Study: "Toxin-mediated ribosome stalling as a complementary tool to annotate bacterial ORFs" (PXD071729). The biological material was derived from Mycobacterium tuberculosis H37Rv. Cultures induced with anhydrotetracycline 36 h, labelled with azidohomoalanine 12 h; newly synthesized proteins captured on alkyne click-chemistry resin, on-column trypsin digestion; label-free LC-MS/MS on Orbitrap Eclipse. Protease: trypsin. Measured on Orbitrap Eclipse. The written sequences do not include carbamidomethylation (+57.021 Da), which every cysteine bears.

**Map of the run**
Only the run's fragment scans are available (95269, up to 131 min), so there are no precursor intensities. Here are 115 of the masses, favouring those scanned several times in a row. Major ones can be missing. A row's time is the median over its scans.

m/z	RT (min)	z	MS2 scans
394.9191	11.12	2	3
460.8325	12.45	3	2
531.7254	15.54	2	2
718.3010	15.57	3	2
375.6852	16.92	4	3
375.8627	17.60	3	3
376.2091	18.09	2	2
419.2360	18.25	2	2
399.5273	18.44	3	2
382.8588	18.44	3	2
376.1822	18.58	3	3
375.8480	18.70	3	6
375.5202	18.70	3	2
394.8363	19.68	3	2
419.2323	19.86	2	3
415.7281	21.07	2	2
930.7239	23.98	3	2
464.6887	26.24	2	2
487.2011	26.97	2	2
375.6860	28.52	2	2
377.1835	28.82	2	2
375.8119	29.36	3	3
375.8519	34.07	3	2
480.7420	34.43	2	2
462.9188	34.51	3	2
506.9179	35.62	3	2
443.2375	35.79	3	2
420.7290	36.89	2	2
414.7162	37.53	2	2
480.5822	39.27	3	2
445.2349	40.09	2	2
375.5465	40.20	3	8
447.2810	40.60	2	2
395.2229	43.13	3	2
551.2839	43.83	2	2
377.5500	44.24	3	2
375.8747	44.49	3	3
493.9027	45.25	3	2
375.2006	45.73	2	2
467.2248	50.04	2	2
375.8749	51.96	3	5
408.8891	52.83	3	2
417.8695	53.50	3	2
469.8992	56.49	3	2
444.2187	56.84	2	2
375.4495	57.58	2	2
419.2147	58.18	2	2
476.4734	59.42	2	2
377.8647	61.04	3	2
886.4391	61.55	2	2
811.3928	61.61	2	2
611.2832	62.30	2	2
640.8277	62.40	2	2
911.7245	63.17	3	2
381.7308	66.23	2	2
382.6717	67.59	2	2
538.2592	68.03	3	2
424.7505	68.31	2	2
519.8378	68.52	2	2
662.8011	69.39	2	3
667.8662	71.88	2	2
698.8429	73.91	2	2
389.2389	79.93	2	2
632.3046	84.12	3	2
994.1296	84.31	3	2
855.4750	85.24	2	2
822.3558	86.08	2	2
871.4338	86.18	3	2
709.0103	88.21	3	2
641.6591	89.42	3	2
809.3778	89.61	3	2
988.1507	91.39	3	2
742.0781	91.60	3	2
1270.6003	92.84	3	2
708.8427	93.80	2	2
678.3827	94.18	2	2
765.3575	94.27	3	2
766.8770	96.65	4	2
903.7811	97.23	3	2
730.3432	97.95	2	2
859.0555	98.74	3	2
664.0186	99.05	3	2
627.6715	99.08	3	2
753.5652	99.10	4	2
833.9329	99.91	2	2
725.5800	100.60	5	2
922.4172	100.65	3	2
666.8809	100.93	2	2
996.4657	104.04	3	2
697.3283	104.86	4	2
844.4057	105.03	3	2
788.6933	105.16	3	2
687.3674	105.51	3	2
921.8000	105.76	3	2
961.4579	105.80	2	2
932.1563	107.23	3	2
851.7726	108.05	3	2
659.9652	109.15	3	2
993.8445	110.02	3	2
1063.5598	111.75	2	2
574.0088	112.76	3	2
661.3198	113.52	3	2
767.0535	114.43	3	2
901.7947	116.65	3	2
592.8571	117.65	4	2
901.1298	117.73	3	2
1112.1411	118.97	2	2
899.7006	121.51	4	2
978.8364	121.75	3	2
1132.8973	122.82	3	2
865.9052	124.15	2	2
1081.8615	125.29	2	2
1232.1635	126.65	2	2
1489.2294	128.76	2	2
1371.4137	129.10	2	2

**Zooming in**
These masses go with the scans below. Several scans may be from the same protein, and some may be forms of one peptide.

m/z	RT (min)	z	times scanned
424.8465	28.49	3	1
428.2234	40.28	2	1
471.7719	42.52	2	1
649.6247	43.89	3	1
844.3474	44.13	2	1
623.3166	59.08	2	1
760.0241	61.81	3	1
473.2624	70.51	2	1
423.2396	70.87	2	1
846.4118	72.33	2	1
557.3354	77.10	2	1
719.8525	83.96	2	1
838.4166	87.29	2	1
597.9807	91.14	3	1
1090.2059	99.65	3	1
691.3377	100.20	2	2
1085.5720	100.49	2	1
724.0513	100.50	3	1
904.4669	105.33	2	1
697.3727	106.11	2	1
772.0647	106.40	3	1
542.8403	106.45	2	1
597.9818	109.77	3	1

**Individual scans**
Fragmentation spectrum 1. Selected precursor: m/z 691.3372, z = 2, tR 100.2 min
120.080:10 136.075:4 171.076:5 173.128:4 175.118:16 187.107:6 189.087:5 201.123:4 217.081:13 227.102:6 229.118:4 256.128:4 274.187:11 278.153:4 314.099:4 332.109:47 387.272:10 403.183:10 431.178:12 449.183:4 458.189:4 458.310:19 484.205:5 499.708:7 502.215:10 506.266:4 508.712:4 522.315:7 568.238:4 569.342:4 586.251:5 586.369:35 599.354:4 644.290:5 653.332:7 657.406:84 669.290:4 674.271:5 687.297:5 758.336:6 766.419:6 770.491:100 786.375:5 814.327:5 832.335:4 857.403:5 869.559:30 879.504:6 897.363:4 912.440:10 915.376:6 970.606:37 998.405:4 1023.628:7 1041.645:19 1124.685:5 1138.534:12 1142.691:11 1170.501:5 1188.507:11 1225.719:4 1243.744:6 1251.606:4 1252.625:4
Interpretation: SDNGELLFLDMK
Posterior probability: 90%
Protein: ESX-5 secretion system protein EccC5 (eccC5, P9WNA5)
Matched peaks:
120.080 10 Imm-F
136.075 4 ?
171.076 5 ?
173.128 4 ?
175.118 16 ?
187.107 6 ?
189.087 5 ?
201.123 4 ?
217.081 13 ?
227.102 6 ?
229.118 4 ?
256.128 4 ?
274.187 11 ?
278.153 4 y2
314.099 4 ?
332.109 47 ?
387.272 10 ?
403.183 10 ?
431.178 12 ?
449.183 4 ?
458.189 4 ?
458.310 19 ?
484.205 5 ?
499.708 7 ?
502.215 10 ?
506.266 4 y4
508.712 4 ?
522.315 7 ?
568.238 4 ?
569.342 4 ?
586.251 5 ?
586.369 35 ?
599.354 4 ?
644.290 5 ?
653.332 7 y5
657.406 84 ?
669.290 4 ?
674.271 5 ?
687.297 5 ?
758.336 6 ?
766.419 6 y6
770.491 100 ?
786.375 5 ?
814.327 5 ?
832.335 4 ?
857.403 5 ?
869.559 30 ?
879.504 6 y7
897.363 4 ?
912.440 10 ?
915.376 6 ?
970.606 37 ?
998.405 4 ?
1023.628 7 ?
1041.645 19 ?
1124.685 5 ?
1138.534 12 ?
1142.691 11 ?
1170.501 5 ?
1188.507 11 ?
1225.719 4 ?
1243.744 6 ?
1251.606 4 ?
1252.625 4 ?

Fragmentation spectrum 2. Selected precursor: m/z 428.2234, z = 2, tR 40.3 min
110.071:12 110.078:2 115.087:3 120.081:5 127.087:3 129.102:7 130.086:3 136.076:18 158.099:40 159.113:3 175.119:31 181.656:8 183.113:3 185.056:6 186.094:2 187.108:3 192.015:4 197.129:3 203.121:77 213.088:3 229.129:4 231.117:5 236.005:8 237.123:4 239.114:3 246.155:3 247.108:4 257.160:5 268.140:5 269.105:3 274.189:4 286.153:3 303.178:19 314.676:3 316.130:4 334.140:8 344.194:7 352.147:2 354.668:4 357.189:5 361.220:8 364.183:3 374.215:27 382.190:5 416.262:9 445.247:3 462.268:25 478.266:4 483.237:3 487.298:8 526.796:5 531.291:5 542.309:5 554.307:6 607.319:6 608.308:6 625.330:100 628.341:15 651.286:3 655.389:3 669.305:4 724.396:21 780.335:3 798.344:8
Interpretation: MVYTSVR
Posterior probability: 99%
Protein: ESX-5 secretion system protein EccC5 (eccC5, P9WNA5)
Matched peaks:
110.071 12 ?
110.078 2 ?
115.087 3 ?
120.081 5 ?
127.087 3 ?
129.102 7 ?
130.086 3 ?
136.076 18 Imm-Y
158.099 40 ?
159.113 3 SV-28 internal
175.119 31 y1
181.656 8 ?
183.113 3 ?
185.056 6 ?
186.094 2 ?
187.108 3 SV internal
192.015 4 ?
197.129 3 ?
203.121 77 a2
213.088 3 ?
229.129 4 ?
231.117 5 b2
236.005 8 ?
237.123 4 ?
239.114 3 ?
246.155 3 ?
247.108 4 ?
257.160 5 y2-17
268.140 5 ?
269.105 3 ?
274.189 4 y2
286.153 3 ?
303.178 19 ?
314.676 3 ?
316.130 4 ?
334.140 8 ?
344.194 7 y3-17
352.147 2 ?
354.668 4 ?
357.189 5 ?
361.220 8 y3
364.183 3 ?
374.215 27 ?
382.190 5 ?
416.262 9 ?
445.247 3 y4-17
462.268 25 y4
478.266 4 ?
483.237 3 ?
487.298 8 ?
526.796 5 ?
531.291 5 ?
542.309 5 ?
554.307 6 ?
607.319 6 y5-18
608.308 6 y5-17
625.330 100 y5
628.341 15 ?
651.286 3 ?
655.389 3 ?
669.305 4 ?
724.396 21 y6
780.335 3 ?
798.344 8 ?
Likely also present: LMHTEGEIAGAR/3 at m/z 428.88, with y2 246.155, y3 303.178, y4 374.215, b3 382.190, b4 483.237, y5 487.298, b6 669.305, b7 798.344

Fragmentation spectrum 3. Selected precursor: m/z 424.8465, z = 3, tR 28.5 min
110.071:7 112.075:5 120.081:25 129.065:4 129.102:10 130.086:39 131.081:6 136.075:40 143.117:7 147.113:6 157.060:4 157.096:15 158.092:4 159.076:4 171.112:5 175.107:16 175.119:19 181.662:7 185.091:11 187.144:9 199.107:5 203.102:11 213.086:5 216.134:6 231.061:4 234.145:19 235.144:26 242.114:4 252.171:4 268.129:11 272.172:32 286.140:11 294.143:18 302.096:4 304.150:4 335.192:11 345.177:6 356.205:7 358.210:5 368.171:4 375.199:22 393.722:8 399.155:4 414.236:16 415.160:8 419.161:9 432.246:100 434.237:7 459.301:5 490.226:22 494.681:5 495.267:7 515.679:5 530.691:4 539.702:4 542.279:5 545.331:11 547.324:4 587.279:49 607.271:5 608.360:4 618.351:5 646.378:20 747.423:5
Interpretation: QASEDEHWDR
Posterior probability: 30%
Not ruled out: something else, 70%
Protein: Uncharacterized protein (Rv2804c, I6YEE9), if the peptide is right
Matched peaks:
110.071 7 Imm-H
112.075 5 ?
120.081 25 ?
129.065 4 ?
129.102 10 ?
130.086 39 ?
131.081 6 ?
136.075 40 ?
143.117 7 ?
147.113 6 ?
157.060 4 ?
157.096 15 ?
158.092 4 y1-17
159.076 4 ?
171.112 5 ?
175.107 16 ?
175.119 19 y1
181.662 7 ?
185.091 11 ?
187.144 9 ?
199.107 5 ?
203.102 11 ?
213.086 5 ?
216.134 6 ?
231.061 4 ?
234.145 19 ?
235.144 26 ?
242.114 4 ?
252.171 4 ?
268.129 11 ?
272.172 32 ?
286.140 11 ?
294.143 18 ?
302.096 4 ?
304.150 4 ?
335.192 11 ?
345.177 6 ?
356.205 7 ?
358.210 5 ?
368.171 4 ?
375.199 22 ?
393.722 8 ?
399.155 4 b7^2
414.236 16 ?
415.160 8 ?
419.161 9 ?
432.246 100 ?
434.237 7 ?
459.301 5 ?
490.226 22 ?
494.681 5 ?
495.267 7 ?
515.679 5 ?
530.691 4 ?
539.702 4 ?
542.279 5 ?
545.331 11 ?
547.324 4 ?
587.279 49 ?
607.271 5 ?
608.360 4 ?
618.351 5 ?
646.378 20 ?
747.423 5 ?
Likely also present: TTTIPTSK/2 at m/z 424.74, with y1 147.113, b2 203.102, y2 234.145, b3 304.150, y3 335.192, y4 432.246, y5 545.331, y6 646.378, y7 747.423

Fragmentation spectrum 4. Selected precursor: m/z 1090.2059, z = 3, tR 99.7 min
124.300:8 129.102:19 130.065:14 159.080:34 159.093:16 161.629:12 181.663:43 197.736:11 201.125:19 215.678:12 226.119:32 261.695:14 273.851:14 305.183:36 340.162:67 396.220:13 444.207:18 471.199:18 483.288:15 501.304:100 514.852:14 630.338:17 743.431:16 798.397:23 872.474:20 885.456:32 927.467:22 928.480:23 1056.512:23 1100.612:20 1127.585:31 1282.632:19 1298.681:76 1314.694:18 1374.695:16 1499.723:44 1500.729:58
Interpretation: VGVGMTRPEVTWGEPQNMPTDIELEPVTGK picked at isotope +1
Posterior probability: 90%
Protein: ESX-5 secretion system protein EccC5 (eccC5, P9WNA5)
Matched peaks:
124.300 8 ?
129.102 19 a2
130.065 14 ?
159.080 34 ?
159.093 16 Imm-W
161.629 12 ?
181.663 43 ?
197.736 11 ?
201.125 19 VT internal
215.678 12 ?
226.119 32 PQ internal
261.695 14 ?
273.851 14 ?
305.183 36 y3
340.162 67 PQN internal
396.220 13 ?
444.207 18 ?
471.199 18 PQNM internal
483.288 15 y5-18
501.304 100 y5
514.852 14 ?
630.338 17 y6
743.431 16 y7
798.397 23 ?
872.474 20 y8
885.456 32 ?
927.467 22 b9
928.480 23 ?
1056.512 23 ?
1100.612 20 ?
1127.585 31 b11
1282.632 19 ?
1298.681 76 y12
1314.694 18 ?
1374.695 16 ?
1499.723 44 b14
1500.729 58 b14 M+1

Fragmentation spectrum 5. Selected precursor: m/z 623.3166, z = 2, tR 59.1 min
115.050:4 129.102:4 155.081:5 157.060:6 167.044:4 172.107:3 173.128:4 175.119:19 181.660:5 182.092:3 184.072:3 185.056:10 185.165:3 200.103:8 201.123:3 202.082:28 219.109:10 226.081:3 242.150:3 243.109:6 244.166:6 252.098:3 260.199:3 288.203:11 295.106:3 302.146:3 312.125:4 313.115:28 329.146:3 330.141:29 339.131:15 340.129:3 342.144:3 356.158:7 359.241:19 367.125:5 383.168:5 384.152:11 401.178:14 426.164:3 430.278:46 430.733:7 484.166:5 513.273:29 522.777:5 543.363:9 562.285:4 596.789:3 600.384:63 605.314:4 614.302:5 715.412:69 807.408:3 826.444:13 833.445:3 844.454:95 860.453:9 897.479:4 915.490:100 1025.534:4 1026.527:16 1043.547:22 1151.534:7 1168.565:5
Interpretation: NPGSASTSSPALR picked at isotope +1
Posterior probability: 25%
Not ruled out: something else, 75%
Protein: Uncharacterized protein (ERS007739_04961, A0A916LGB5), if the peptide is right
Matched peaks:
115.050 4 ?
129.102 4 ?
155.081 5 ?
157.060 6 ?
167.044 4 ?
172.107 3 ?
173.128 4 ?
175.119 19 y1
181.660 5 ?
182.092 3 ?
184.072 3 ?
185.056 10 ?
185.165 3 ?
200.103 8 ?
201.123 3 ?
202.082 28 ?
219.109 10 ?
226.081 3 ?
242.150 3 ?
243.109 6 ?
244.166 6 ?
252.098 3 b3-17
260.199 3 ?
288.203 11 y2
295.106 3 ?
302.146 3 ?
312.125 4 ?
313.115 28 ?
329.146 3 ?
330.141 29 ?
339.131 15 b4-17
340.129 3 ?
342.144 3 ?
356.158 7 b4
359.241 19 y3
367.125 5 ?
383.168 5 ?
384.152 11 ?
401.178 14 ?
426.164 3 ?
430.278 46 ?
430.733 7 ?
484.166 5 ?
513.273 29 ?
522.777 5 ?
543.363 9 ?
562.285 4 ?
596.789 3 ?
600.384 63 ?
605.314 4 ?
614.302 5 p-17^2
715.412 69 ?
807.408 3 ?
826.444 13 ?
833.445 3 ?
844.454 95 ?
860.453 9 ?
897.479 4 ?
915.490 100 ?
1025.534 4 ?
1026.527 16 ?
1043.547 22 ?
1151.534 7 ?
1168.565 5 ?

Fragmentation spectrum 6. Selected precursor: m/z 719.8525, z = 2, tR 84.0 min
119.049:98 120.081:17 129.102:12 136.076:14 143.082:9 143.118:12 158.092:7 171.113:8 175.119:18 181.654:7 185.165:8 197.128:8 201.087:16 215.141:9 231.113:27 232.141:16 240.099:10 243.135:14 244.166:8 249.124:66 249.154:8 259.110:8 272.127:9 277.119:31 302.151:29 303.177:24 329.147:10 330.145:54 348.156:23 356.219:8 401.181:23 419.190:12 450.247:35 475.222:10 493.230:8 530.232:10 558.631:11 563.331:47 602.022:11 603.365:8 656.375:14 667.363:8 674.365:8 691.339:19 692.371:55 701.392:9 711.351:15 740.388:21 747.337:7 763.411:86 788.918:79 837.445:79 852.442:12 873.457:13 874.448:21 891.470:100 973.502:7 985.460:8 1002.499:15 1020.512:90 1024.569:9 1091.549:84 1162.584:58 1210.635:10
Interpretation: EFAAEQAELFAGR
Posterior probability: 99%
Protein: ESX-5 secretion system protein EccC5 (eccC5, P9WNA5)
Matched peaks:
119.049 98 ?
120.081 17 Imm-F
129.102 12 ?
136.076 14 ?
143.082 9 AA internal
143.118 12 ?
158.092 7 y1-17
171.113 8 ?
175.119 18 y1
181.654 7 ?
185.165 8 ?
197.128 8 ?
201.087 16 AE internal
215.141 9 EL-28 internal
231.113 27 ?
232.141 16 y2
240.099 10 ?
243.135 14 EL internal
244.166 8 ?
249.124 66 a2
249.154 8 ?
259.110 8 b2-18
272.127 9 AAE internal
277.119 31 b2
302.151 29 ?
303.177 24 y3
329.147 10 AEQ internal
330.145 54 b3-18
348.156 23 b3
356.219 8 ?
401.181 23 b4-18
419.190 12 b4
450.247 35 y4
475.222 10 ?
493.230 8 ?
530.232 10 ?
558.631 11 ?
563.331 47 y5
602.022 11 ?
603.365 8 ?
656.375 14 ?
667.363 8 ?
674.365 8 y6-18
691.339 19 ?
692.371 55 y6
701.392 9 ?
711.351 15 ?
740.388 21 ?
747.337 7 b7
763.411 86 y7
788.918 79 ?
837.445 79 ?
852.442 12 ?
873.457 13 y8-18
874.448 21 y8-17
891.470 100 y8
973.502 7 ?
985.460 8 ?
1002.499 15 y9-18
1020.512 90 y9
1024.569 9 ?
1091.549 84 y10
1162.584 58 y11
1210.635 10 ?

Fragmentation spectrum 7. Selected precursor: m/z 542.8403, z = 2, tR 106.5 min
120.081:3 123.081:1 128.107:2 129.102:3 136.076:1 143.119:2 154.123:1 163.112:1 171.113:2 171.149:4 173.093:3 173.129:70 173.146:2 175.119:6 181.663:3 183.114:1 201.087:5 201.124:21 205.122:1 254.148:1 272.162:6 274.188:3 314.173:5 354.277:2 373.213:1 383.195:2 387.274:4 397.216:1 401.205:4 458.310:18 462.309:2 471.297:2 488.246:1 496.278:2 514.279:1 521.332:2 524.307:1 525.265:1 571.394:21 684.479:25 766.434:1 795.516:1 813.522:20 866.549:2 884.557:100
Interpretation: TVAELLALVR
Posterior probability: 99%
Protein: ESX-5 secretion system protein EccC5 (eccC5, P9WNA5)
Matched peaks:
120.081 3 ?
123.081 1 ?
128.107 2 ?
129.102 3 ?
136.076 1 ?
143.119 2 VA-28 internal
154.123 1 ?
163.112 1 ?
171.113 2 VA internal
171.149 4 ?
173.093 3 AE-28 internal
173.129 70 a2
173.146 2 ?
175.119 6 y1
181.663 3 ?
183.114 1 b2-18
201.087 5 AE internal
201.124 21 b2
205.122 1 ?
254.148 1 b3-18
272.162 6 b3
274.188 3 y2
314.173 5 AEL internal
354.277 2 ?
373.213 1 ?
383.195 2 b4-18
387.274 4 y3
397.216 1 ?
401.205 4 b4
458.310 18 y4
462.309 2 ?
471.297 2 ?
488.246 1 ?
496.278 2 b5-18
514.279 1 ?
521.332 2 ?
524.307 1 ?
525.265 1 ?
571.394 21 y5
684.479 25 y6
766.434 1 ?
795.516 1 y7-18
813.522 20 y7
866.549 2 y8-18
884.557 100 y8

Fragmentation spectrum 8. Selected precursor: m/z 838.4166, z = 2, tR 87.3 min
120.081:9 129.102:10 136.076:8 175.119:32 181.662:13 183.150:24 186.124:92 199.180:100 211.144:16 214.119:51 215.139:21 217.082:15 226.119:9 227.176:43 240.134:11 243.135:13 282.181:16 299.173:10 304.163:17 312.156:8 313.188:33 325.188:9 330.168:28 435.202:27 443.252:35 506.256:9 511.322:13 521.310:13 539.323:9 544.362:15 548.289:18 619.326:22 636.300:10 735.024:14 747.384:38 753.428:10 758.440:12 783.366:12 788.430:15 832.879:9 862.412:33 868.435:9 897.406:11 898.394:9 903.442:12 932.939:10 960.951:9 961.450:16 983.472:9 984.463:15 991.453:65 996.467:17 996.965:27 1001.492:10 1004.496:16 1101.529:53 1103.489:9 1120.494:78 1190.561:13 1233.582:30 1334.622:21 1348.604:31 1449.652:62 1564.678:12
Interpretation: IITDLEEDQALMER
Posterior probability: 99%
Protein: ESX-5 secretion system protein EccC5 (eccC5, P9WNA5)
Matched peaks:
120.081 9 ?
129.102 10 ?
136.076 8 ?
175.119 32 y1
181.662 13 ?
183.150 24 ?
186.124 92 ?
199.180 100 a2
211.144 16 ?
214.119 51 ?
215.139 21 IT internal
217.082 15 TD internal
226.119 9 ?
227.176 43 b2
240.134 11 ?
243.135 13 LE internal
282.181 16 ?
299.173 10 ?
304.163 17 y2
312.156 8 ITD-18 internal
313.188 33 QAL internal
325.188 9 ?
330.168 28 ITD internal
435.202 27 y3
443.252 35 b4
506.256 9 ?
511.322 13 ?
521.310 13 ?
539.323 9 ?
544.362 15 ?
548.289 18 y4
619.326 22 y5
636.300 10 ?
735.024 14 ?
747.384 38 y6
753.428 10 ?
758.440 12 ?
783.366 12 ?
788.430 15 ?
832.879 9 ?
862.412 33 y7
868.435 9 ?
897.406 11 ?
898.394 9 ?
903.442 12 ?
932.939 10 ?
960.951 9 ?
961.450 16 ?
983.472 9 ?
984.463 15 ?
991.453 65 y8
996.467 17 ?
996.965 27 ?
1001.492 10 ?
1004.496 16 ?
1101.529 53 ?
1103.489 9 ?
1120.494 78 y9
1190.561 13 ?
1233.582 30 y10
1334.622 21 ?
1348.604 31 y11
1449.652 62 y12
1564.678 12 ?

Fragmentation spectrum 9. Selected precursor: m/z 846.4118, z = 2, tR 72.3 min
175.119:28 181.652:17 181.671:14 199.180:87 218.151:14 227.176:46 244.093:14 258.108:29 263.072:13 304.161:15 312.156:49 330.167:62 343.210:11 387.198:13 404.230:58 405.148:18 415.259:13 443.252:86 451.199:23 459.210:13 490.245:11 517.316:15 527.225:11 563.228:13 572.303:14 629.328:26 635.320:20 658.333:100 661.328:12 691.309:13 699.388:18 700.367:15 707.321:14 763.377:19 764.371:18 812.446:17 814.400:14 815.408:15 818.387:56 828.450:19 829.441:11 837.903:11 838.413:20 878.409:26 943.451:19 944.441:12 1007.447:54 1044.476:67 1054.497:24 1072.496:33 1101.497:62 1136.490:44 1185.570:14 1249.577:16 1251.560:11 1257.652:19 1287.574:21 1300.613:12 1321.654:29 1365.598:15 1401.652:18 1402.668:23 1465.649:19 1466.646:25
Against scan 8, this peptide measures about 15.99 Da heavier. Shared peaks include scan 8's b2, b4, y1 and y2. Shifted by that mass: that scan's y3 to 451.199, y5 to 635.320, y6 to 763.377, y7 to 878.409, y8 to 1007.447.
Interpretation: IITDLEEDQALM(+15.99)ER
Posterior probability: 99%
Protein: ESX-5 secretion system protein EccC5 (eccC5, P9WNA5)
Matched peaks:
175.119 28 y1
181.652 17 ?
181.671 14 ?
199.180 87 a2
218.151 14 ?
227.176 46 b2
244.093 14 ?
258.108 29 ?
263.072 13 ?
304.161 15 y2
312.156 49 ITD-18 internal
330.167 62 ITD internal
343.210 11 ?
387.198 13 y3-64
404.230 58 ?
405.148 18 ?
415.259 13 a4
443.252 86 b4
451.199 23 y3
459.210 13 TDLE internal
490.245 11 ?
517.316 15 ?
527.225 11 ?
563.228 13 ?
572.303 14 ?
629.328 26 ?
635.320 20 y5
658.333 100 ?
661.328 12 ?
691.309 13 ?
699.388 18 ?
700.367 15 ?
707.321 14 ?
763.377 19 y6
764.371 18 ?
812.446 17 ?
814.400 14 ?
815.408 15 ?
818.387 56 ?
828.450 19 ?
829.441 11 ?
837.903 11 p-17^2
838.413 20 ?
878.409 26 y7
943.451 19 y8-64
944.441 12 ?
1007.447 54 y8
1044.476 67 ?
1054.497 24 ?
1072.496 33 y9-64
1101.497 62 ?
1136.490 44 y9
1185.570 14 y10-64
1249.577 16 y10
1251.560 11 ?
1257.652 19 ?
1287.574 21 ?
1300.613 12 ?
1321.654 29 ?
1365.598 15 ?
1401.652 18 y12-64
1402.668 23 ?
1465.649 19 y12
1466.646 25 y12 M+1
Likely also present: AADM(+15.99)WGPSSDPAWER/2 at m/z 846.36, with b3 258.108, b4 405.148, y3 490.245, y5 658.333, y9 1044.476, y10 1101.497, y11 1287.574

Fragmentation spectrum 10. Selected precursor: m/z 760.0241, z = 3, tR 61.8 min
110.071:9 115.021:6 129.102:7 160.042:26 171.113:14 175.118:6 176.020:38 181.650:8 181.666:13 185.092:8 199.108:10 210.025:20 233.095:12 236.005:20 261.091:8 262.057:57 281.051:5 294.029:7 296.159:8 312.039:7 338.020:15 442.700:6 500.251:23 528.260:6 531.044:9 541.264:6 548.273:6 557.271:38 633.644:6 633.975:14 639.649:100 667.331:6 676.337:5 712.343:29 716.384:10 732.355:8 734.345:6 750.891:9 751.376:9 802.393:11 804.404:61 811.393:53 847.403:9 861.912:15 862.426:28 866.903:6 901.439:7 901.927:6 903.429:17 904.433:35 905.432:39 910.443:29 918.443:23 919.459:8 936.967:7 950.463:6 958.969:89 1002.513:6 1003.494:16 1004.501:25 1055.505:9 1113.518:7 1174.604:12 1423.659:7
Interpretation: EMTPPTPTPEAAHNPTMNVSR
Posterior probability: 99%
Protein: Soj family protein (MT4037, Q7D4L7)
Matched peaks:
110.071 9 Imm-H
115.021 6 ?
129.102 7 ?
160.042 26 ?
171.113 14 ?
175.118 6 y1
176.020 38 ?
181.650 8 ?
181.666 13 ?
185.092 8 ?
199.108 10 ?
210.025 20 ?
233.095 12 a2
236.005 20 ?
261.091 8 b2
262.057 57 ?
281.051 5 ?
294.029 7 ?
296.159 8 TPP internal
312.039 7 ?
338.020 15 ?
442.700 6 ?
500.251 23 ?
528.260 6 y9^2
531.044 9 ?
541.264 6 ?
548.273 6 ?
557.271 38 ?
633.644 6 ?
633.975 14 ?
639.649 100 y18^3
667.331 6 ?
676.337 5 ?
712.343 29 y13^2
716.384 10 ?
732.355 8 ?
734.345 6 ?
750.891 9 ?
751.376 9 ?
802.393 11 y15-18^2
804.404 61 y7
811.393 53 y15^2
847.403 9 ?
861.912 15 y16^2
862.426 28 ?
866.903 6 ?
901.439 7 y17-18^2
901.927 6 y17-17^2
903.429 17 ?
904.433 35 ?
905.432 39 ?
910.443 29 y17^2
918.443 23 y8
919.459 8 ?
936.967 7 ?
950.463 6 y18-17^2
958.969 89 y18^2
1002.513 6 ?
1003.494 16 ?
1004.501 25 ?
1055.505 9 y9
1113.518 7 ?
1174.604 12 ?
1423.659 7 ?

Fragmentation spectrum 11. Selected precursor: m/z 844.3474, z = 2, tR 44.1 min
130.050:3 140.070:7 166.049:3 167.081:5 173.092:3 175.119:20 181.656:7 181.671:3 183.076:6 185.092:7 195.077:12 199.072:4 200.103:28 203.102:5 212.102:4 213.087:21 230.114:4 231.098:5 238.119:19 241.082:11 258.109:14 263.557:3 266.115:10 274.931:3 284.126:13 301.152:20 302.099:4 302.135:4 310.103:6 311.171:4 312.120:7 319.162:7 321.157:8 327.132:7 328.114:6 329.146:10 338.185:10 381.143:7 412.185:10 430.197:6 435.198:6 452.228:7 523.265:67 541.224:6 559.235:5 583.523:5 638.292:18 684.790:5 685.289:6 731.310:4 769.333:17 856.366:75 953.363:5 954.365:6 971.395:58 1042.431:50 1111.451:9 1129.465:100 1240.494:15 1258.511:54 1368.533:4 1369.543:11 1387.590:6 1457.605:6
Interpretation: ETAQESADSMDANYR
Posterior probability: 99%
Protein: ESX-5 secretion system protein EccC5 (eccC5, P9WNA5)
Matched peaks:
130.050 3 ?
140.070 7 ?
166.049 3 ?
167.081 5 ?
173.092 3 TA internal
175.119 20 y1
181.656 7 ?
181.671 3 ?
183.076 6 ?
185.092 7 ?
195.077 12 ?
199.072 4 ?
200.103 28 AQ internal
203.102 5 a2
212.102 4 ?
213.087 21 b2-18
230.114 4 QE-28 internal
231.098 5 b2
238.119 19 ?
241.082 11 ?
258.109 14 QE internal
263.557 3 ?
266.115 10 ?
274.931 3 ?
284.126 13 b3-18
301.152 20 TAQ internal
302.099 4 ?
302.135 4 b3
310.103 6 ?
311.171 4 ?
312.120 7 ?
319.162 7 ?
321.157 8 y2-17
327.132 7 ?
328.114 6 ?
329.146 10 AQE internal
338.185 10 y2
381.143 7 ?
412.185 10 b4-18
430.197 6 b4
435.198 6 y3-17
452.228 7 y3
523.265 67 y4
541.224 6 b5-18
559.235 5 b5
583.523 5 ?
638.292 18 y5
684.790 5 ?
685.289 6 ?
731.310 4 ?
769.333 17 y6
856.366 75 y7
953.363 5 ?
954.365 6 y8-17
971.395 58 y8
1042.431 50 y9
1111.451 9 y10-18
1129.465 100 y10
1240.494 15 y11-18
1258.511 54 y11
1368.533 4 ?
1369.543 11 y12-17
1387.590 6 ?
1457.605 6 y13

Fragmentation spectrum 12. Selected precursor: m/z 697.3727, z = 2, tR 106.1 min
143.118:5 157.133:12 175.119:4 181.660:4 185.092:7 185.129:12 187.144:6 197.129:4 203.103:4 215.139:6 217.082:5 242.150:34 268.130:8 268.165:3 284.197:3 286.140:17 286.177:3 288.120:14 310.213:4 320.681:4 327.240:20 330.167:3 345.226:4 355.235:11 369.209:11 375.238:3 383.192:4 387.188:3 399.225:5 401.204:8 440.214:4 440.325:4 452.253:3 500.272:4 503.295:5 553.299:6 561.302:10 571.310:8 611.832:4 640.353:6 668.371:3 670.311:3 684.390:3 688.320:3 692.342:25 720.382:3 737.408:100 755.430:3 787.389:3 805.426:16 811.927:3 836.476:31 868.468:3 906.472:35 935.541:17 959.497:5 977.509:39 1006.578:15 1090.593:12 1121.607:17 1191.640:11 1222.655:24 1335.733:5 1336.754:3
Interpretation: TTTLATIMSEIGR
Posterior probability: 99%
Protein: ESX-5 secretion system protein EccC5 (eccC5, P9WNA5)
Matched peaks:
143.118 5 ?
157.133 12 ?
175.119 4 y1
181.660 4 ?
185.092 7 b2-18
185.129 12 ?
187.144 6 ?
197.129 4 ?
203.103 4 b2
215.139 6 ?
217.082 5 ?
242.150 34 ?
268.130 8 ?
268.165 3 TLA-18 internal
284.197 3 ?
286.140 17 b3-18
286.177 3 TLA internal
288.120 14 ?
310.213 4 ?
320.681 4 ?
327.240 20 ?
330.167 3 SEI internal
345.226 4 y3
355.235 11 ?
369.209 11 ?
375.238 3 ?
383.192 4 ?
387.188 3 SEIG internal
399.225 5 b4-18
401.204 8 ?
440.214 4 ?
440.325 4 ?
452.253 3 ?
500.272 4 ?
503.295 5 ?
553.299 6 ?
561.302 10 y5
571.310 8 b6-18
611.832 4 ?
640.353 6 ?
668.371 3 ?
670.311 3 ?
684.390 3 b7-18
688.320 3 ?
692.342 25 y6
720.382 3 ?
737.408 100 ?
755.430 3 ?
787.389 3 ?
805.426 16 y7
811.927 3 ?
836.476 31 ?
868.468 3 ?
906.472 35 y8
935.541 17 ?
959.497 5 y9-18
977.509 39 y9
1006.578 15 ?
1090.593 12 y10
1121.607 17 ?
1191.640 11 y11
1222.655 24 ?
1335.733 5 ?
1336.754 3 ?
Likely also present: LAGLLSEALTDAVVPHQISR/3 at m/z 697.39, with b2 185.129, b3 242.150, b4 355.235, y3 375.238, y4 503.295, y5 640.353, y6 737.408, b8 755.430, y7 836.476, y8 935.541, y9 1006.578, y10 1121.607, y11 1222.655, y12 1335.733

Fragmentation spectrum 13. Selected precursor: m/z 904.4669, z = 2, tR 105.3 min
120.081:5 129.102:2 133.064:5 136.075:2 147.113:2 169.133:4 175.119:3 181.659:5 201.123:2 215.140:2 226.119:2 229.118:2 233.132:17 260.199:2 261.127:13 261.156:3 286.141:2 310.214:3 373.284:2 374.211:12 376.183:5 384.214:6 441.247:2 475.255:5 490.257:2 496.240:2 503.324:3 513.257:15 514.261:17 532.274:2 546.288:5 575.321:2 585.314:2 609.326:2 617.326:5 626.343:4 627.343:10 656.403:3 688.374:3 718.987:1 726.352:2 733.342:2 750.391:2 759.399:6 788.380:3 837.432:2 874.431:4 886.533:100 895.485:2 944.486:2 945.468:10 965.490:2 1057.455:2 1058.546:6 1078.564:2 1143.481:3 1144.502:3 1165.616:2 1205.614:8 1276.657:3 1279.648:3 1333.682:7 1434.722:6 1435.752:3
Interpretation: M(+15.99)ILTGAFLADAAAAVDNK
Posterior probability: 99%
Protein: Conserved protein (Rv3747, O69714)
Matched peaks:
120.081 5 Imm-F
129.102 2 y1-18
133.064 5 ?
136.075 2 ?
147.113 2 y1
169.133 4 ?
175.119 3 ?
181.659 5 ?
201.123 2 ?
215.140 2 LT internal
226.119 2 ?
229.118 2 ?
233.132 17 a2
260.199 2 ?
261.127 13 b2
261.156 3 y2
286.141 2 AVD internal
310.214 3 b3-64
373.284 2 ?
374.211 12 b3
376.183 5 y3
384.214 6 ?
441.247 2 ?
475.255 5 b4
490.257 2 ?
496.240 2 ?
503.324 3 ?
513.257 15 ?
514.261 17 ?
532.274 2 b5
546.288 5 y5
575.321 2 ?
585.314 2 ?
609.326 2 ?
617.326 5 y6
626.343 4 ?
627.343 10 ?
656.403 3 ?
688.374 3 ?
718.987 1 ?
726.352 2 ?
733.342 2 ?
750.391 2 b7
759.399 6 y8
788.380 3 ?
837.432 2 ?
874.431 4 y9
886.533 100 ?
895.485 2 ?
944.486 2 ?
945.468 10 y10
965.490 2 ?
1057.455 2 ?
1058.546 6 y11
1078.564 2 ?
1143.481 3 ?
1144.502 3 ?
1165.616 2 ?
1205.614 8 y12
1276.657 3 y13
1279.648 3 ?
1333.682 7 b14
1434.722 6 y15
1435.752 3 ?

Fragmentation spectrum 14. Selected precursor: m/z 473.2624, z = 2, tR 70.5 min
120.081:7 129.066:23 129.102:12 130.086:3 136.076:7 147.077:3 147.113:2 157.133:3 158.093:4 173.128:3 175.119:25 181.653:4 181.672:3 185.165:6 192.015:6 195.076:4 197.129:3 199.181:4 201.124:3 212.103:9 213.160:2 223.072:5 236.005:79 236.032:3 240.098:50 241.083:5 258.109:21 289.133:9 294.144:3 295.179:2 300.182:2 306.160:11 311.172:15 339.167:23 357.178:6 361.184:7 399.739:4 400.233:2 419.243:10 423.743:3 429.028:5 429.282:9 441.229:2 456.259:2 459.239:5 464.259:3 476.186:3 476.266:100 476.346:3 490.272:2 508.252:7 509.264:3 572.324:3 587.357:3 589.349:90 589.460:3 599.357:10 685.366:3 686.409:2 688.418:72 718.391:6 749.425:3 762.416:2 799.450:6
Interpretation: EQVLGLMR
Posterior probability: 99%
Protein: ESX-5 secretion system protein EccC5 (eccC5, P9WNA5)
Matched peaks:
120.081 7 ?
129.066 23 ?
129.102 12 ?
130.086 3 ?
136.076 7 ?
147.077 3 ?
147.113 2 ?
157.133 3 ?
158.093 4 y1-17
173.128 3 ?
175.119 25 y1
181.653 4 ?
181.672 3 ?
185.165 6 VL-28 internal
192.015 6 ?
195.076 4 ?
197.129 3 ?
199.181 4 ?
201.124 3 ?
212.103 9 ?
213.160 2 VL internal
223.072 5 ?
236.005 79 ?
236.032 3 ?
240.098 50 b2-18
241.083 5 b2-17
258.109 21 b2
289.133 9 y2-17
294.144 3 ?
295.179 2 y5^2
300.182 2 ?
306.160 11 y2
311.172 15 ?
339.167 23 b3-18
357.178 6 b3
361.184 7 ?
399.739 4 ?
400.233 2 y7-17^2
419.243 10 y3
423.743 3 ?
429.028 5 ?
429.282 9 ?
441.229 2 ?
456.259 2 ?
459.239 5 y4-17
464.259 3 p-18^2
476.186 3 ?
476.266 100 y4
476.346 3 ?
490.272 2 ?
508.252 7 ?
509.264 3 ?
572.324 3 y5-17
587.357 3 ?
589.349 90 y5
589.460 3 ?
599.357 10 ?
685.366 3 ?
686.409 2 ?
688.418 72 y6
718.391 6 ?
749.425 3 ?
762.416 2 ?
799.450 6 y7-17

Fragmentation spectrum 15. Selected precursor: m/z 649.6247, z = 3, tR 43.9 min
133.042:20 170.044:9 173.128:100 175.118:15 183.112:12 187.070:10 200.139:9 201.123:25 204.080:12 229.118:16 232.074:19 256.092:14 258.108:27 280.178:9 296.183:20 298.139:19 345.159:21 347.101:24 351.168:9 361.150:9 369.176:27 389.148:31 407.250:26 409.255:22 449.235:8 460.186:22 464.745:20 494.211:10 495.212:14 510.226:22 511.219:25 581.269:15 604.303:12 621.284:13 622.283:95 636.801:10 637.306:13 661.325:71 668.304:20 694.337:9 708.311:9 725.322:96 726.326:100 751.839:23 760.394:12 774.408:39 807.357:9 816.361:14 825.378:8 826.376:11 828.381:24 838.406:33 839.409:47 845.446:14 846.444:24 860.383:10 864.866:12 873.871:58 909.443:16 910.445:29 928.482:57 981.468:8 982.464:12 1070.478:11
Interpretation: SLDEGGDGPHGVMSGTTGSGK picked at isotope +1
Posterior probability: 90%
Protein: ESX-5 secretion system protein EccC5 (eccC5, P9WNA5)
Matched peaks:
133.042 20 ?
170.044 9 ?
173.128 100 a2
175.118 15 ?
183.112 12 b2-18
187.070 10 ?
200.139 9 ?
201.123 25 b2
204.080 12 ?
229.118 16 ?
232.074 19 ?
256.092 14 ?
258.108 27 ?
280.178 9 ?
296.183 20 ?
298.139 19 b3-18
345.159 21 ?
347.101 24 ?
351.168 9 ?
361.150 9 ?
369.176 27 ?
389.148 31 ?
407.250 26 ?
409.255 22 ?
449.235 8 y5
460.186 22 ?
464.745 20 ?
494.211 10 ?
495.212 14 ?
510.226 22 ?
511.219 25 ?
581.269 15 ?
604.303 12 ?
621.284 13 ?
622.283 95 ?
636.801 10 y14^2
637.306 13 y14^2 M+1
661.325 71 ?
668.304 20 ?
694.337 9 y8
708.311 9 ?
725.322 96 ?
726.326 100 ?
751.839 23 ?
760.394 12 ?
774.408 39 ?
807.357 9 ?
816.361 14 ?
825.378 8 y9
826.376 11 y9 M+1
828.381 24 ?
838.406 33 ?
839.409 47 ?
845.446 14 ?
846.444 24 ?
860.383 10 ?
864.866 12 y19-17^2
873.871 58 ?
909.443 16 ?
910.445 29 ?
928.482 57 ?
981.468 8 y11
982.464 12 y11 M+1
1070.478 11 ?

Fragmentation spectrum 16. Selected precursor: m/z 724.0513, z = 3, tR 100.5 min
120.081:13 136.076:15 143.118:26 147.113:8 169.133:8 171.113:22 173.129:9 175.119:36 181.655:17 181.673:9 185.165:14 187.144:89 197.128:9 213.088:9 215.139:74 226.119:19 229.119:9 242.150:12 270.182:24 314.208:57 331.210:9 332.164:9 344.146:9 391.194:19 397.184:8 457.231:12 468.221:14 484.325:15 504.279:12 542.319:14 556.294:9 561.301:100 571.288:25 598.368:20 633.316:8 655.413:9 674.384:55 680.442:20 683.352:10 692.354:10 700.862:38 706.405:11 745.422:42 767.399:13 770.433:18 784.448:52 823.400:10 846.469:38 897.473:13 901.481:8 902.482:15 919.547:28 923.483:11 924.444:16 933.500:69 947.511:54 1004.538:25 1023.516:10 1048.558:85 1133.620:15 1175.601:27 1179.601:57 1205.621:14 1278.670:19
Interpretation: TLVIDLDPQGNASTALGITDR
Posterior probability: 99%
Protein: Soj family protein (MT4037, Q7D4L7)
Matched peaks:
120.081 13 ?
136.076 15 ?
143.118 26 ?
147.113 8 ?
169.133 8 ?
171.113 22 ?
173.129 9 ?
175.119 36 y1
181.655 17 ?
181.673 9 ?
185.165 14 ?
187.144 89 a2
197.128 9 b2-18
213.088 9 DP internal
215.139 74 b2
226.119 19 PQ internal
229.119 9 ID internal
242.150 12 ALG internal
270.182 24 ?
314.208 57 b3
331.210 9 ?
332.164 9 ?
344.146 9 DLD internal
391.194 19 y3
397.184 8 PQGN internal
457.231 12 IDLD internal
468.221 14 PQGNA internal
484.325 15 ?
504.279 12 y4
542.319 14 b5
556.294 9 ?
561.301 100 y5
571.288 25 ?
598.368 20 ?
633.316 8 ?
655.413 9 ?
674.384 55 y6
680.442 20 ?
683.352 10 ?
692.354 10 y14-17^2
700.862 38 y14^2
706.405 11 ?
745.422 42 y7
767.399 13 ?
770.433 18 b7
784.448 52 ?
823.400 10 ?
846.469 38 y8
897.473 13 ?
901.481 8 ?
902.482 15 ?
919.547 28 ?
923.483 11 ?
924.444 16 ?
933.500 69 y9
947.511 54 ?
1004.538 25 y10
1023.516 10 ?
1048.558 85 ?
1133.620 15 ?
1175.601 27 y12
1179.601 57 ?
1205.621 14 ?
1278.670 19 ?
Likely also present: AVVMTYWNPVLR/2 at m/z 724.89, with b2 171.113, b3 270.182, y4 484.325, y5 598.368, y6 784.448, y7 947.511, y8 1048.558, y9 1179.601, y10 1278.670

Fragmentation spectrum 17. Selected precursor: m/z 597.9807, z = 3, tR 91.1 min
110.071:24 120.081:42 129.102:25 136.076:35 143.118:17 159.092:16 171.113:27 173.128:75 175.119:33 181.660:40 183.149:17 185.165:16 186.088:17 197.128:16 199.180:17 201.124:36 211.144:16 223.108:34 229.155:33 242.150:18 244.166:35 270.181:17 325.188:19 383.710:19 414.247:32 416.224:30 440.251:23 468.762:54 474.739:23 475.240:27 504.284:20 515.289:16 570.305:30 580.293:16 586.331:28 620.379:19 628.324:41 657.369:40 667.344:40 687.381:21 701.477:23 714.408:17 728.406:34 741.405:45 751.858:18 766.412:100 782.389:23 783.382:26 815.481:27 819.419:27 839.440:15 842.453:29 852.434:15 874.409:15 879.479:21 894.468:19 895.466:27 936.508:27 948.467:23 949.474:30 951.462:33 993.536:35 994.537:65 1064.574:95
Interpretation: WFHPAPNTLAAAVGSPR
Posterior probability: 90%
Protein: ESX-5 secretion system protein EccC5 (eccC5, P9WNA5)
Matched peaks:
110.071 24 Imm-H
120.081 42 Imm-F
129.102 25 ?
136.076 35 ?
143.118 17 ?
159.092 16 Imm-W
171.113 27 ?
173.128 75 ?
175.119 33 y1
181.660 40 ?
183.149 17 ?
185.165 16 ?
186.088 17 ?
197.128 16 ?
199.180 17 ?
201.124 36 ?
211.144 16 ?
223.108 34 ?
229.155 33 ?
242.150 18 ?
244.166 35 ?
270.181 17 ?
325.188 19 ?
383.710 19 ?
414.247 32 ?
416.224 30 y4
440.251 23 ?
468.762 54 ?
474.739 23 ?
475.240 27 ?
504.284 20 ?
515.289 16 y5
570.305 30 ?
580.293 16 ?
586.331 28 y6
620.379 19 ?
628.324 41 ?
657.369 40 y7
667.344 40 ?
687.381 21 ?
701.477 23 ?
714.408 17 ?
728.406 34 y8
741.405 45 ?
751.858 18 ?
766.412 100 ?
782.389 23 ?
783.382 26 ?
815.481 27 ?
819.419 27 ?
839.440 15 ?
842.453 29 ?
852.434 15 ?
874.409 15 ?
879.479 21 ?
894.468 19 ?
895.466 27 ?
936.508 27 ?
948.467 23 ?
949.474 30 ?
951.462 33 ?
993.536 35 ?
994.537 65 ?
1064.574 95 ?

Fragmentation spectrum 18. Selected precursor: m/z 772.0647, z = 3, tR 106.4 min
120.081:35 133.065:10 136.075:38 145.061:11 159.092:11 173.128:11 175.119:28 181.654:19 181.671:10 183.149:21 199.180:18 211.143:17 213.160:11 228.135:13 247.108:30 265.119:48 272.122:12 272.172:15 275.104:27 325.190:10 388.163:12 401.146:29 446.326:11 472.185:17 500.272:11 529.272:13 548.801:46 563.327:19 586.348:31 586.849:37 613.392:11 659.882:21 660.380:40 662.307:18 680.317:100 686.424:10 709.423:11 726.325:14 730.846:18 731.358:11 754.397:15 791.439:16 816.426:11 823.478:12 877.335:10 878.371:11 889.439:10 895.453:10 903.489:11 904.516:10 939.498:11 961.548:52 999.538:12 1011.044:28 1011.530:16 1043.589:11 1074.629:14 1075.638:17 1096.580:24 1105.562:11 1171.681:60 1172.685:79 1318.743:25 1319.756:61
Interpretation: EYGSACNLVFPIGIIDRPYK picked at isotope +2
Posterior probability: 80%
Not ruled out: EYGSACN(+0.98)LVFPIGIIDRPYK picked at isotope +1, 10%
Protein: ESX-5 secretion system protein EccC5 (eccC5, P9WNA5)
Matched peaks (best match):
120.081 35 Imm-F
133.065 10 ?
136.075 38 Imm-Y
145.061 11 ?
159.092 11 ?
173.128 11 ?
175.119 28 ?
181.654 19 ?
181.671 10 ?
183.149 21 ?
199.180 18 ?
211.143 17 ?
213.160 11 ?
228.135 13 ?
247.108 30 ?
265.119 48 a2
272.122 12 ?
272.172 15 ?
275.104 27 b2-18
325.190 10 ?
388.163 12 CNL internal
401.146 29 ?
446.326 11 ?
472.185 17 ?
500.272 11 ?
529.272 13 ?
548.801 46 ?
563.327 19 y4
586.348 31 y10^2
586.849 37 y10^2 M+1
613.392 11 ?
659.882 21 y11^2
660.380 40 y11^2 M+1
662.307 18 ?
680.317 100 ?
686.424 10 ?
709.423 11 y12^2
726.325 14 ?
730.846 18 ?
731.358 11 ?
754.397 15 ?
791.439 16 y6
816.426 11 ?
823.478 12 ?
877.335 10 b8-18
878.371 11 ?
889.439 10 ?
895.453 10 ?
903.489 11 ?
904.516 10 y7
939.498 11 ?
961.548 52 y8
999.538 12 ?
1011.044 28 ?
1011.530 16 ?
1043.589 11 ?
1074.629 14 y9
1075.638 17 y9 M+1
1096.580 24 ?
1105.562 11 ?
1171.681 60 y10
1172.685 79 y10 M+1
1318.743 25 y11
1319.756 61 y11 M+1

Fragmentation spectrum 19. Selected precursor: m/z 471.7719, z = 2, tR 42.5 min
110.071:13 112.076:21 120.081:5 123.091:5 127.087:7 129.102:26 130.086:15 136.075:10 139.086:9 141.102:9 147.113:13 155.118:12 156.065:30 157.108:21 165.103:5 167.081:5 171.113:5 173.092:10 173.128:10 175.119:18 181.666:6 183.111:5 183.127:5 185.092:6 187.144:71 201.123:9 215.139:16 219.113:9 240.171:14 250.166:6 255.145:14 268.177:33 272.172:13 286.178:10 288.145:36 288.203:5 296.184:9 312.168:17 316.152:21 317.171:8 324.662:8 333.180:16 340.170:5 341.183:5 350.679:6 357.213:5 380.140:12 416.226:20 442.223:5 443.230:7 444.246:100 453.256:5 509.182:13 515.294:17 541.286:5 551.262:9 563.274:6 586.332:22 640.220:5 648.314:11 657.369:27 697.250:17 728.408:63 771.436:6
Against scan 17, the neutral mass is about 849.39 Da lighter. Recurring here: that scan's y1, y4, y5, y6, y7 and y8.
Interpretation: TLAAAVGSPR
Posterior probability: 99%
Protein: ESX-5 secretion system protein EccC5 (eccC5, P9WNA5)
Matched peaks:
110.071 13 ?
112.076 21 ?
120.081 5 ?
123.091 5 ?
127.087 7 ?
129.102 26 ?
130.086 15 ?
136.075 10 ?
139.086 9 ?
141.102 9 ?
147.113 13 ?
155.118 12 ?
156.065 30 ?
157.108 21 y1-18
165.103 5 ?
167.081 5 ?
171.113 5 ?
173.092 10 ?
173.128 10 ?
175.119 18 y1
181.666 6 ?
183.111 5 ?
183.127 5 ?
185.092 6 ?
187.144 71 a2
201.123 9 ?
215.139 16 b2
219.113 9 ?
240.171 14 ?
250.166 6 ?
255.145 14 y2-17
268.177 33 ?
272.172 13 y2
286.178 10 b3
288.145 36 ?
288.203 5 ?
296.184 9 ?
312.168 17 ?
316.152 21 ?
317.171 8 ?
324.662 8 ?
333.180 16 ?
340.170 5 ?
341.183 5 VGSP internal
350.679 6 ?
357.213 5 b4
380.140 12 ?
416.226 20 y4
442.223 5 ?
443.230 7 ?
444.246 100 ?
453.256 5 ?
509.182 13 ?
515.294 17 y5
541.286 5 ?
551.262 9 ?
563.274 6 ?
586.332 22 y6
640.220 5 ?
648.314 11 ?
657.369 27 y7
697.250 17 ?
728.408 63 y8
771.436 6 ?

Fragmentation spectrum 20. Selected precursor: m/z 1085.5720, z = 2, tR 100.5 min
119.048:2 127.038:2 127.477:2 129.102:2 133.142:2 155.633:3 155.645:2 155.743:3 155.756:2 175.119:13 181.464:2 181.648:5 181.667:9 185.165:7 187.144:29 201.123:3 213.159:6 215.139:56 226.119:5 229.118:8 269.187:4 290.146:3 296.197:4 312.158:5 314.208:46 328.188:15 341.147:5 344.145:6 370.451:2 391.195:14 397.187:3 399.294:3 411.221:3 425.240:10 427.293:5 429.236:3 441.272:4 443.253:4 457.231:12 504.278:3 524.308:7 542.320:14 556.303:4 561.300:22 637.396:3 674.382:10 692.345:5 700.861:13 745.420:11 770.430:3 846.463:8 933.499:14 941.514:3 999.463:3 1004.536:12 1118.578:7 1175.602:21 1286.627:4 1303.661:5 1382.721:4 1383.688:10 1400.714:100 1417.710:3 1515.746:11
The same neutral mass as scan 16, in a different charge state and at about the same time. Recurring here: that scan's y5, y6, y7, y8, y9, y10, y12 and y14^2.
Interpretation: TLVIDLDPQGNASTALGITDR
Posterior probability: 99%
Protein: Soj family protein (MT4037, Q7D4L7)
Matched peaks:
119.048 2 ?
127.038 2 ?
127.477 2 ?
129.102 2 ?
133.142 2 ?
155.633 3 ?
155.645 2 ?
155.743 3 ?
155.756 2 ?
175.119 13 y1
181.464 2 ?
181.648 5 ?
181.667 9 ?
185.165 7 LV-28 internal
187.144 29 a2
201.123 3 ID-28 internal
213.159 6 LV internal
215.139 56 b2
226.119 5 PQ internal
229.118 8 ID internal
269.187 4 ?
290.146 3 y2
296.197 4 b3-18
312.158 5 ?
314.208 46 b3
328.188 15 VID internal
341.147 5 DPQ internal
344.145 6 DLD internal
370.451 2 ?
391.195 14 y3
397.187 3 ?
399.294 3 a4
411.221 3 ?
425.240 10 ?
427.293 5 b4
429.236 3 ?
441.272 4 LVID internal
443.253 4 ?
457.231 12 IDLD internal
504.278 3 y4
524.308 7 b5-18
542.320 14 b5
556.303 4 ?
561.300 22 y5
637.396 3 b6-18
674.382 10 y6
692.345 5 y14-17^2
700.861 13 y14^2
745.420 11 y7
770.430 3 b7
846.463 8 y8
933.499 14 y9
941.514 3 ?
999.463 3 ?
1004.536 12 y10
1118.578 7 y11
1175.602 21 y12
1286.627 4 y13-17
1303.661 5 y13
1382.721 4 ?
1383.688 10 y14-17
1400.714 100 y14
1417.710 3 ?
1515.746 11 y15

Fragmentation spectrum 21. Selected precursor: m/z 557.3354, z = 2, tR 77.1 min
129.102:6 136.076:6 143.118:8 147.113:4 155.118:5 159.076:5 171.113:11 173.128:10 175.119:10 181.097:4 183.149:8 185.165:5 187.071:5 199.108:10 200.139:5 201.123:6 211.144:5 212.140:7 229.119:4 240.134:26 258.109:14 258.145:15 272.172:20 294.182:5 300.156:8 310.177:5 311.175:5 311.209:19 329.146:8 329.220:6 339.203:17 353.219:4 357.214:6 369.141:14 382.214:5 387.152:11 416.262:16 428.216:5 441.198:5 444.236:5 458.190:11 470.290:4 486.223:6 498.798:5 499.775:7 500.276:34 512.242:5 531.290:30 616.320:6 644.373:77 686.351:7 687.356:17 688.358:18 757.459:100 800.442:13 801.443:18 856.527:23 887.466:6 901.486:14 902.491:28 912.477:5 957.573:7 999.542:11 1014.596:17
Interpretation: VGTVIIDQLR
Posterior probability: 99%
Protein: ESX-5 secretion system protein EccC5 (eccC5, P9WNA5)
Matched peaks:
129.102 6 a2
136.076 6 ?
143.118 8 ?
147.113 4 ?
155.118 5 ?
159.076 5 GT internal
171.113 11 ?
173.128 10 TV-28 internal
175.119 10 y1
181.097 4 ?
183.149 8 ?
185.165 5 ?
187.071 5 ?
199.108 10 ?
200.139 5 ?
201.123 6 TV internal
211.144 5 ?
212.140 7 ?
229.119 4 ID internal
240.134 26 b3-18
258.109 14 ?
258.145 15 b3
272.172 20 ?
294.182 5 ?
300.156 8 ?
310.177 5 ?
311.175 5 ?
311.209 19 ?
329.146 8 ?
329.220 6 a4
339.203 17 b4-18
353.219 4 ?
357.214 6 b4
369.141 14 ?
382.214 5 ?
387.152 11 ?
416.262 16 y3
428.216 5 ?
441.198 5 ?
444.236 5 ?
458.190 11 ?
470.290 4 ?
486.223 6 ?
498.798 5 y9-18^2
499.775 7 ?
500.276 34 ?
512.242 5 ?
531.290 30 y4
616.320 6 ?
644.373 77 y5
686.351 7 ?
687.356 17 ?
688.358 18 ?
757.459 100 y6
800.442 13 ?
801.443 18 ?
856.527 23 y7
887.466 6 ?
901.486 14 ?
902.491 28 ?
912.477 5 ?
957.573 7 y8
999.542 11 ?
1014.596 17 y9

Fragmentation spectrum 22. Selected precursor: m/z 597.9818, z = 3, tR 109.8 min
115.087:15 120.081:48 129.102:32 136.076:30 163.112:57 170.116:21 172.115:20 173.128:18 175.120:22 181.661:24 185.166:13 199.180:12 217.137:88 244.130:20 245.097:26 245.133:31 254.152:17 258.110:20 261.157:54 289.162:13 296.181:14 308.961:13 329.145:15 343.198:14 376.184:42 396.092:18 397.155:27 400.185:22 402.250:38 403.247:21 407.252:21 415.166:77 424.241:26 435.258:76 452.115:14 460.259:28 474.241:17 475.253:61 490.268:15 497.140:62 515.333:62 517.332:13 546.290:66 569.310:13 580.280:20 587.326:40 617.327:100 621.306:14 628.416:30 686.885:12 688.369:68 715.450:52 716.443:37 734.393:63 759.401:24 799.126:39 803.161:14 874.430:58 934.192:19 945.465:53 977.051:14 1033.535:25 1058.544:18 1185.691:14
Compared with scan 13, the neutral mass is about 16.00 Da lighter. Recurring here: scan 13's y2, y3, y5, y6, y8, y9, y10 and y11. Moved by the same mass: scan 13's b2 to 245.133, b7 to 734.393.
Interpretation: MILTGAFLADAAAAVDNK
Posterior probability: 99%
Protein: Conserved protein (Rv3747, O69714)
Matched peaks:
115.087 15 ?
120.081 48 Imm-F
129.102 32 y1-18
136.076 30 ?
163.112 57 ?
170.116 21 ?
172.115 20 ?
173.128 18 ?
175.120 22 ?
181.661 24 ?
185.166 13 ?
199.180 12 ?
217.137 88 a2
244.130 20 y2-17
245.097 26 ?
245.133 31 b2
254.152 17 ?
258.110 20 ADA internal
261.157 54 y2
289.162 13 ?
296.181 14 ?
308.961 13 ?
329.145 15 VDN internal
343.198 14 LTGA internal
376.184 42 y3
396.092 18 ?
397.155 27 ?
400.185 22 AVDN internal
402.250 38 ?
403.247 21 ?
407.252 21 ?
415.166 77 ?
424.241 26 ?
435.258 76 ?
452.115 14 ?
460.259 28 ?
474.241 17 ?
475.253 61 y4
490.268 15 ?
497.140 62 ?
515.333 62 ?
517.332 13 ?
546.290 66 y5
569.310 13 b6-18
580.280 20 ?
587.326 40 b6
617.327 100 y6
621.306 14 ?
628.416 30 ?
686.885 12 ?
688.369 68 y7
715.450 52 ?
716.443 37 ?
734.393 63 b7
759.401 24 y8
799.126 39 ?
803.161 14 ?
874.430 58 y9
934.192 19 ?
945.465 53 y10
977.051 14 ?
1033.535 25 b10
1058.544 18 y11
1185.691 14 ?

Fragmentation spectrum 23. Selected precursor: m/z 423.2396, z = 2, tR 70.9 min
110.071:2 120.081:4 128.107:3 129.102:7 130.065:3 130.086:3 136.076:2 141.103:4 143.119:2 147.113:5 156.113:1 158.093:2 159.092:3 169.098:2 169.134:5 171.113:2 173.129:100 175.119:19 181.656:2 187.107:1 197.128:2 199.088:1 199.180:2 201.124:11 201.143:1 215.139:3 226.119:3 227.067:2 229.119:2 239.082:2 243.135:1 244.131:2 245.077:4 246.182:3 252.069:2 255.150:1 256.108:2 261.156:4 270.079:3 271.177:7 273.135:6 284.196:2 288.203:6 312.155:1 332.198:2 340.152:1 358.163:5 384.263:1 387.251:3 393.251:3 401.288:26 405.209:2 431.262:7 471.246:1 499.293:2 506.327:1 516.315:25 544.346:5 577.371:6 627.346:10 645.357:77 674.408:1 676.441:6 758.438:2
Interpretation: SLEDIIR
Posterior probability: 99%
Protein: ESX-5 secretion system protein EccC5 (eccC5, P9WNA5)
Matched peaks:
110.071 2 ?
120.081 4 ?
128.107 3 ?
129.102 7 ?
130.065 3 ?
130.086 3 ?
136.076 2 ?
141.103 4 ?
143.119 2 ?
147.113 5 ?
156.113 1 ?
158.093 2 y1-17
159.092 3 ?
169.098 2 ?
169.134 5 ?
171.113 2 ?
173.129 100 a2
175.119 19 y1
181.656 2 ?
187.107 1 ?
197.128 2 ?
199.088 1 ?
199.180 2 ?
201.124 11 b2
201.143 1 ?
215.139 3 LE-28 internal
226.119 3 ?
227.067 2 ED-18 internal
229.119 2 DI internal
239.082 2 ?
243.135 1 LE internal
244.131 2 ?
245.077 4 ED internal
246.182 3 ?
252.069 2 ?
255.150 1 ?
256.108 2 ?
261.156 4 ?
270.079 3 ?
271.177 7 y2-17
273.135 6 ?
284.196 2 ?
288.203 6 y2
312.155 1 b3-18
332.198 2 ?
340.152 1 LED-18 internal
358.163 5 LED internal
384.263 1 y3-17
387.251 3 ?
393.251 3 ?
401.288 26 y3
405.209 2 ?
431.262 7 ?
471.246 1 LEDI internal
499.293 2 y4-17
506.327 1 ?
516.315 25 y4
544.346 5 ?
577.371 6 ?
627.346 10 y5-18
645.357 77 y5
674.408 1 ?
676.441 6 ?
758.438 2 y6

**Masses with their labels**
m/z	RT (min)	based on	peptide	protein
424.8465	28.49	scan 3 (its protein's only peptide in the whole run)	QASEDEHWDR (only a guess)	Uncharacterized protein (I6YEE9), if the peptide is right (rests on one peptide)
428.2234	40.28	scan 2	MVYTSVR	eccC5
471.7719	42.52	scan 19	TLAAAVGSPR	eccC5
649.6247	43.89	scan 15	SLDEGGDGPHGVMSGTTGSGK picked at isotope +1	eccC5
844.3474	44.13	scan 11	ETAQESADSMDANYR	eccC5
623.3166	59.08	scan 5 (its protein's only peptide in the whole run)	NPGSASTSSPALR picked at isotope +1 (only a guess)	Uncharacterized protein (A0A916LGB5), if the peptide is right (rests on one peptide)
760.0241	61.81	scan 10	EMTPPTPTPEAAHNPTMNVSR	Soj family protein (Q7D4L7)
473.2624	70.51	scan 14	EQVLGLMR	eccC5
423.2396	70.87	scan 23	SLEDIIR	eccC5
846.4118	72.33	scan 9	IITDLEEDQALM(+15.99)ER	eccC5
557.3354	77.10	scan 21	VGTVIIDQLR	eccC5
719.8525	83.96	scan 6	EFAAEQAELFAGR	eccC5
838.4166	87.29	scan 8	IITDLEEDQALMER	eccC5
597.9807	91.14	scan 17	WFHPAPNTLAAAVGSPR	eccC5
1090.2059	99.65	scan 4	VGVGMTRPEVTWGEPQNMPTDIELEPVTGK picked at isotope +1	eccC5
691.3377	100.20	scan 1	SDNGELLFLDMK	eccC5
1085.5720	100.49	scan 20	TLVIDLDPQGNASTALGITDR	Soj family protein (Q7D4L7)
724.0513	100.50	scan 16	TLVIDLDPQGNASTALGITDR	Soj family protein (Q7D4L7)
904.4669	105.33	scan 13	M(+15.99)ILTGAFLADAAAAVDNK	Conserved protein (O69714)
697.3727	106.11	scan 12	TTTLATIMSEIGR	eccC5
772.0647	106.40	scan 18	EYGSACNLVFPIGIIDRPYK picked at isotope +2 (uncertain)	eccC5
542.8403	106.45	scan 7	TVAELLALVR	eccC5
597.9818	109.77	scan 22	MILTGAFLADAAAAVDNK	Conserved protein (O69714)

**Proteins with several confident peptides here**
- Scans 1, 2, 4, 6, 7, 8, 9, 11, 12, 14, 15, 17, 18, 19, 21 and 23: 15 peptides of ESX-5 secretion system protein EccC5 (eccC5, P9WNA5). These scans cover residues 116-147, 165-194, 228-235, 285-304, 473-505, 550-563, 700-706, 792-801, 836-855, 938-947 and 1185-1197 of its 1391 residues.
- Scans 10, 16 and 20: 2 peptides of Soj family protein (MT4037, Q7D4L7). These scans cover residues 64-84 and 150-170 of its 381 residues.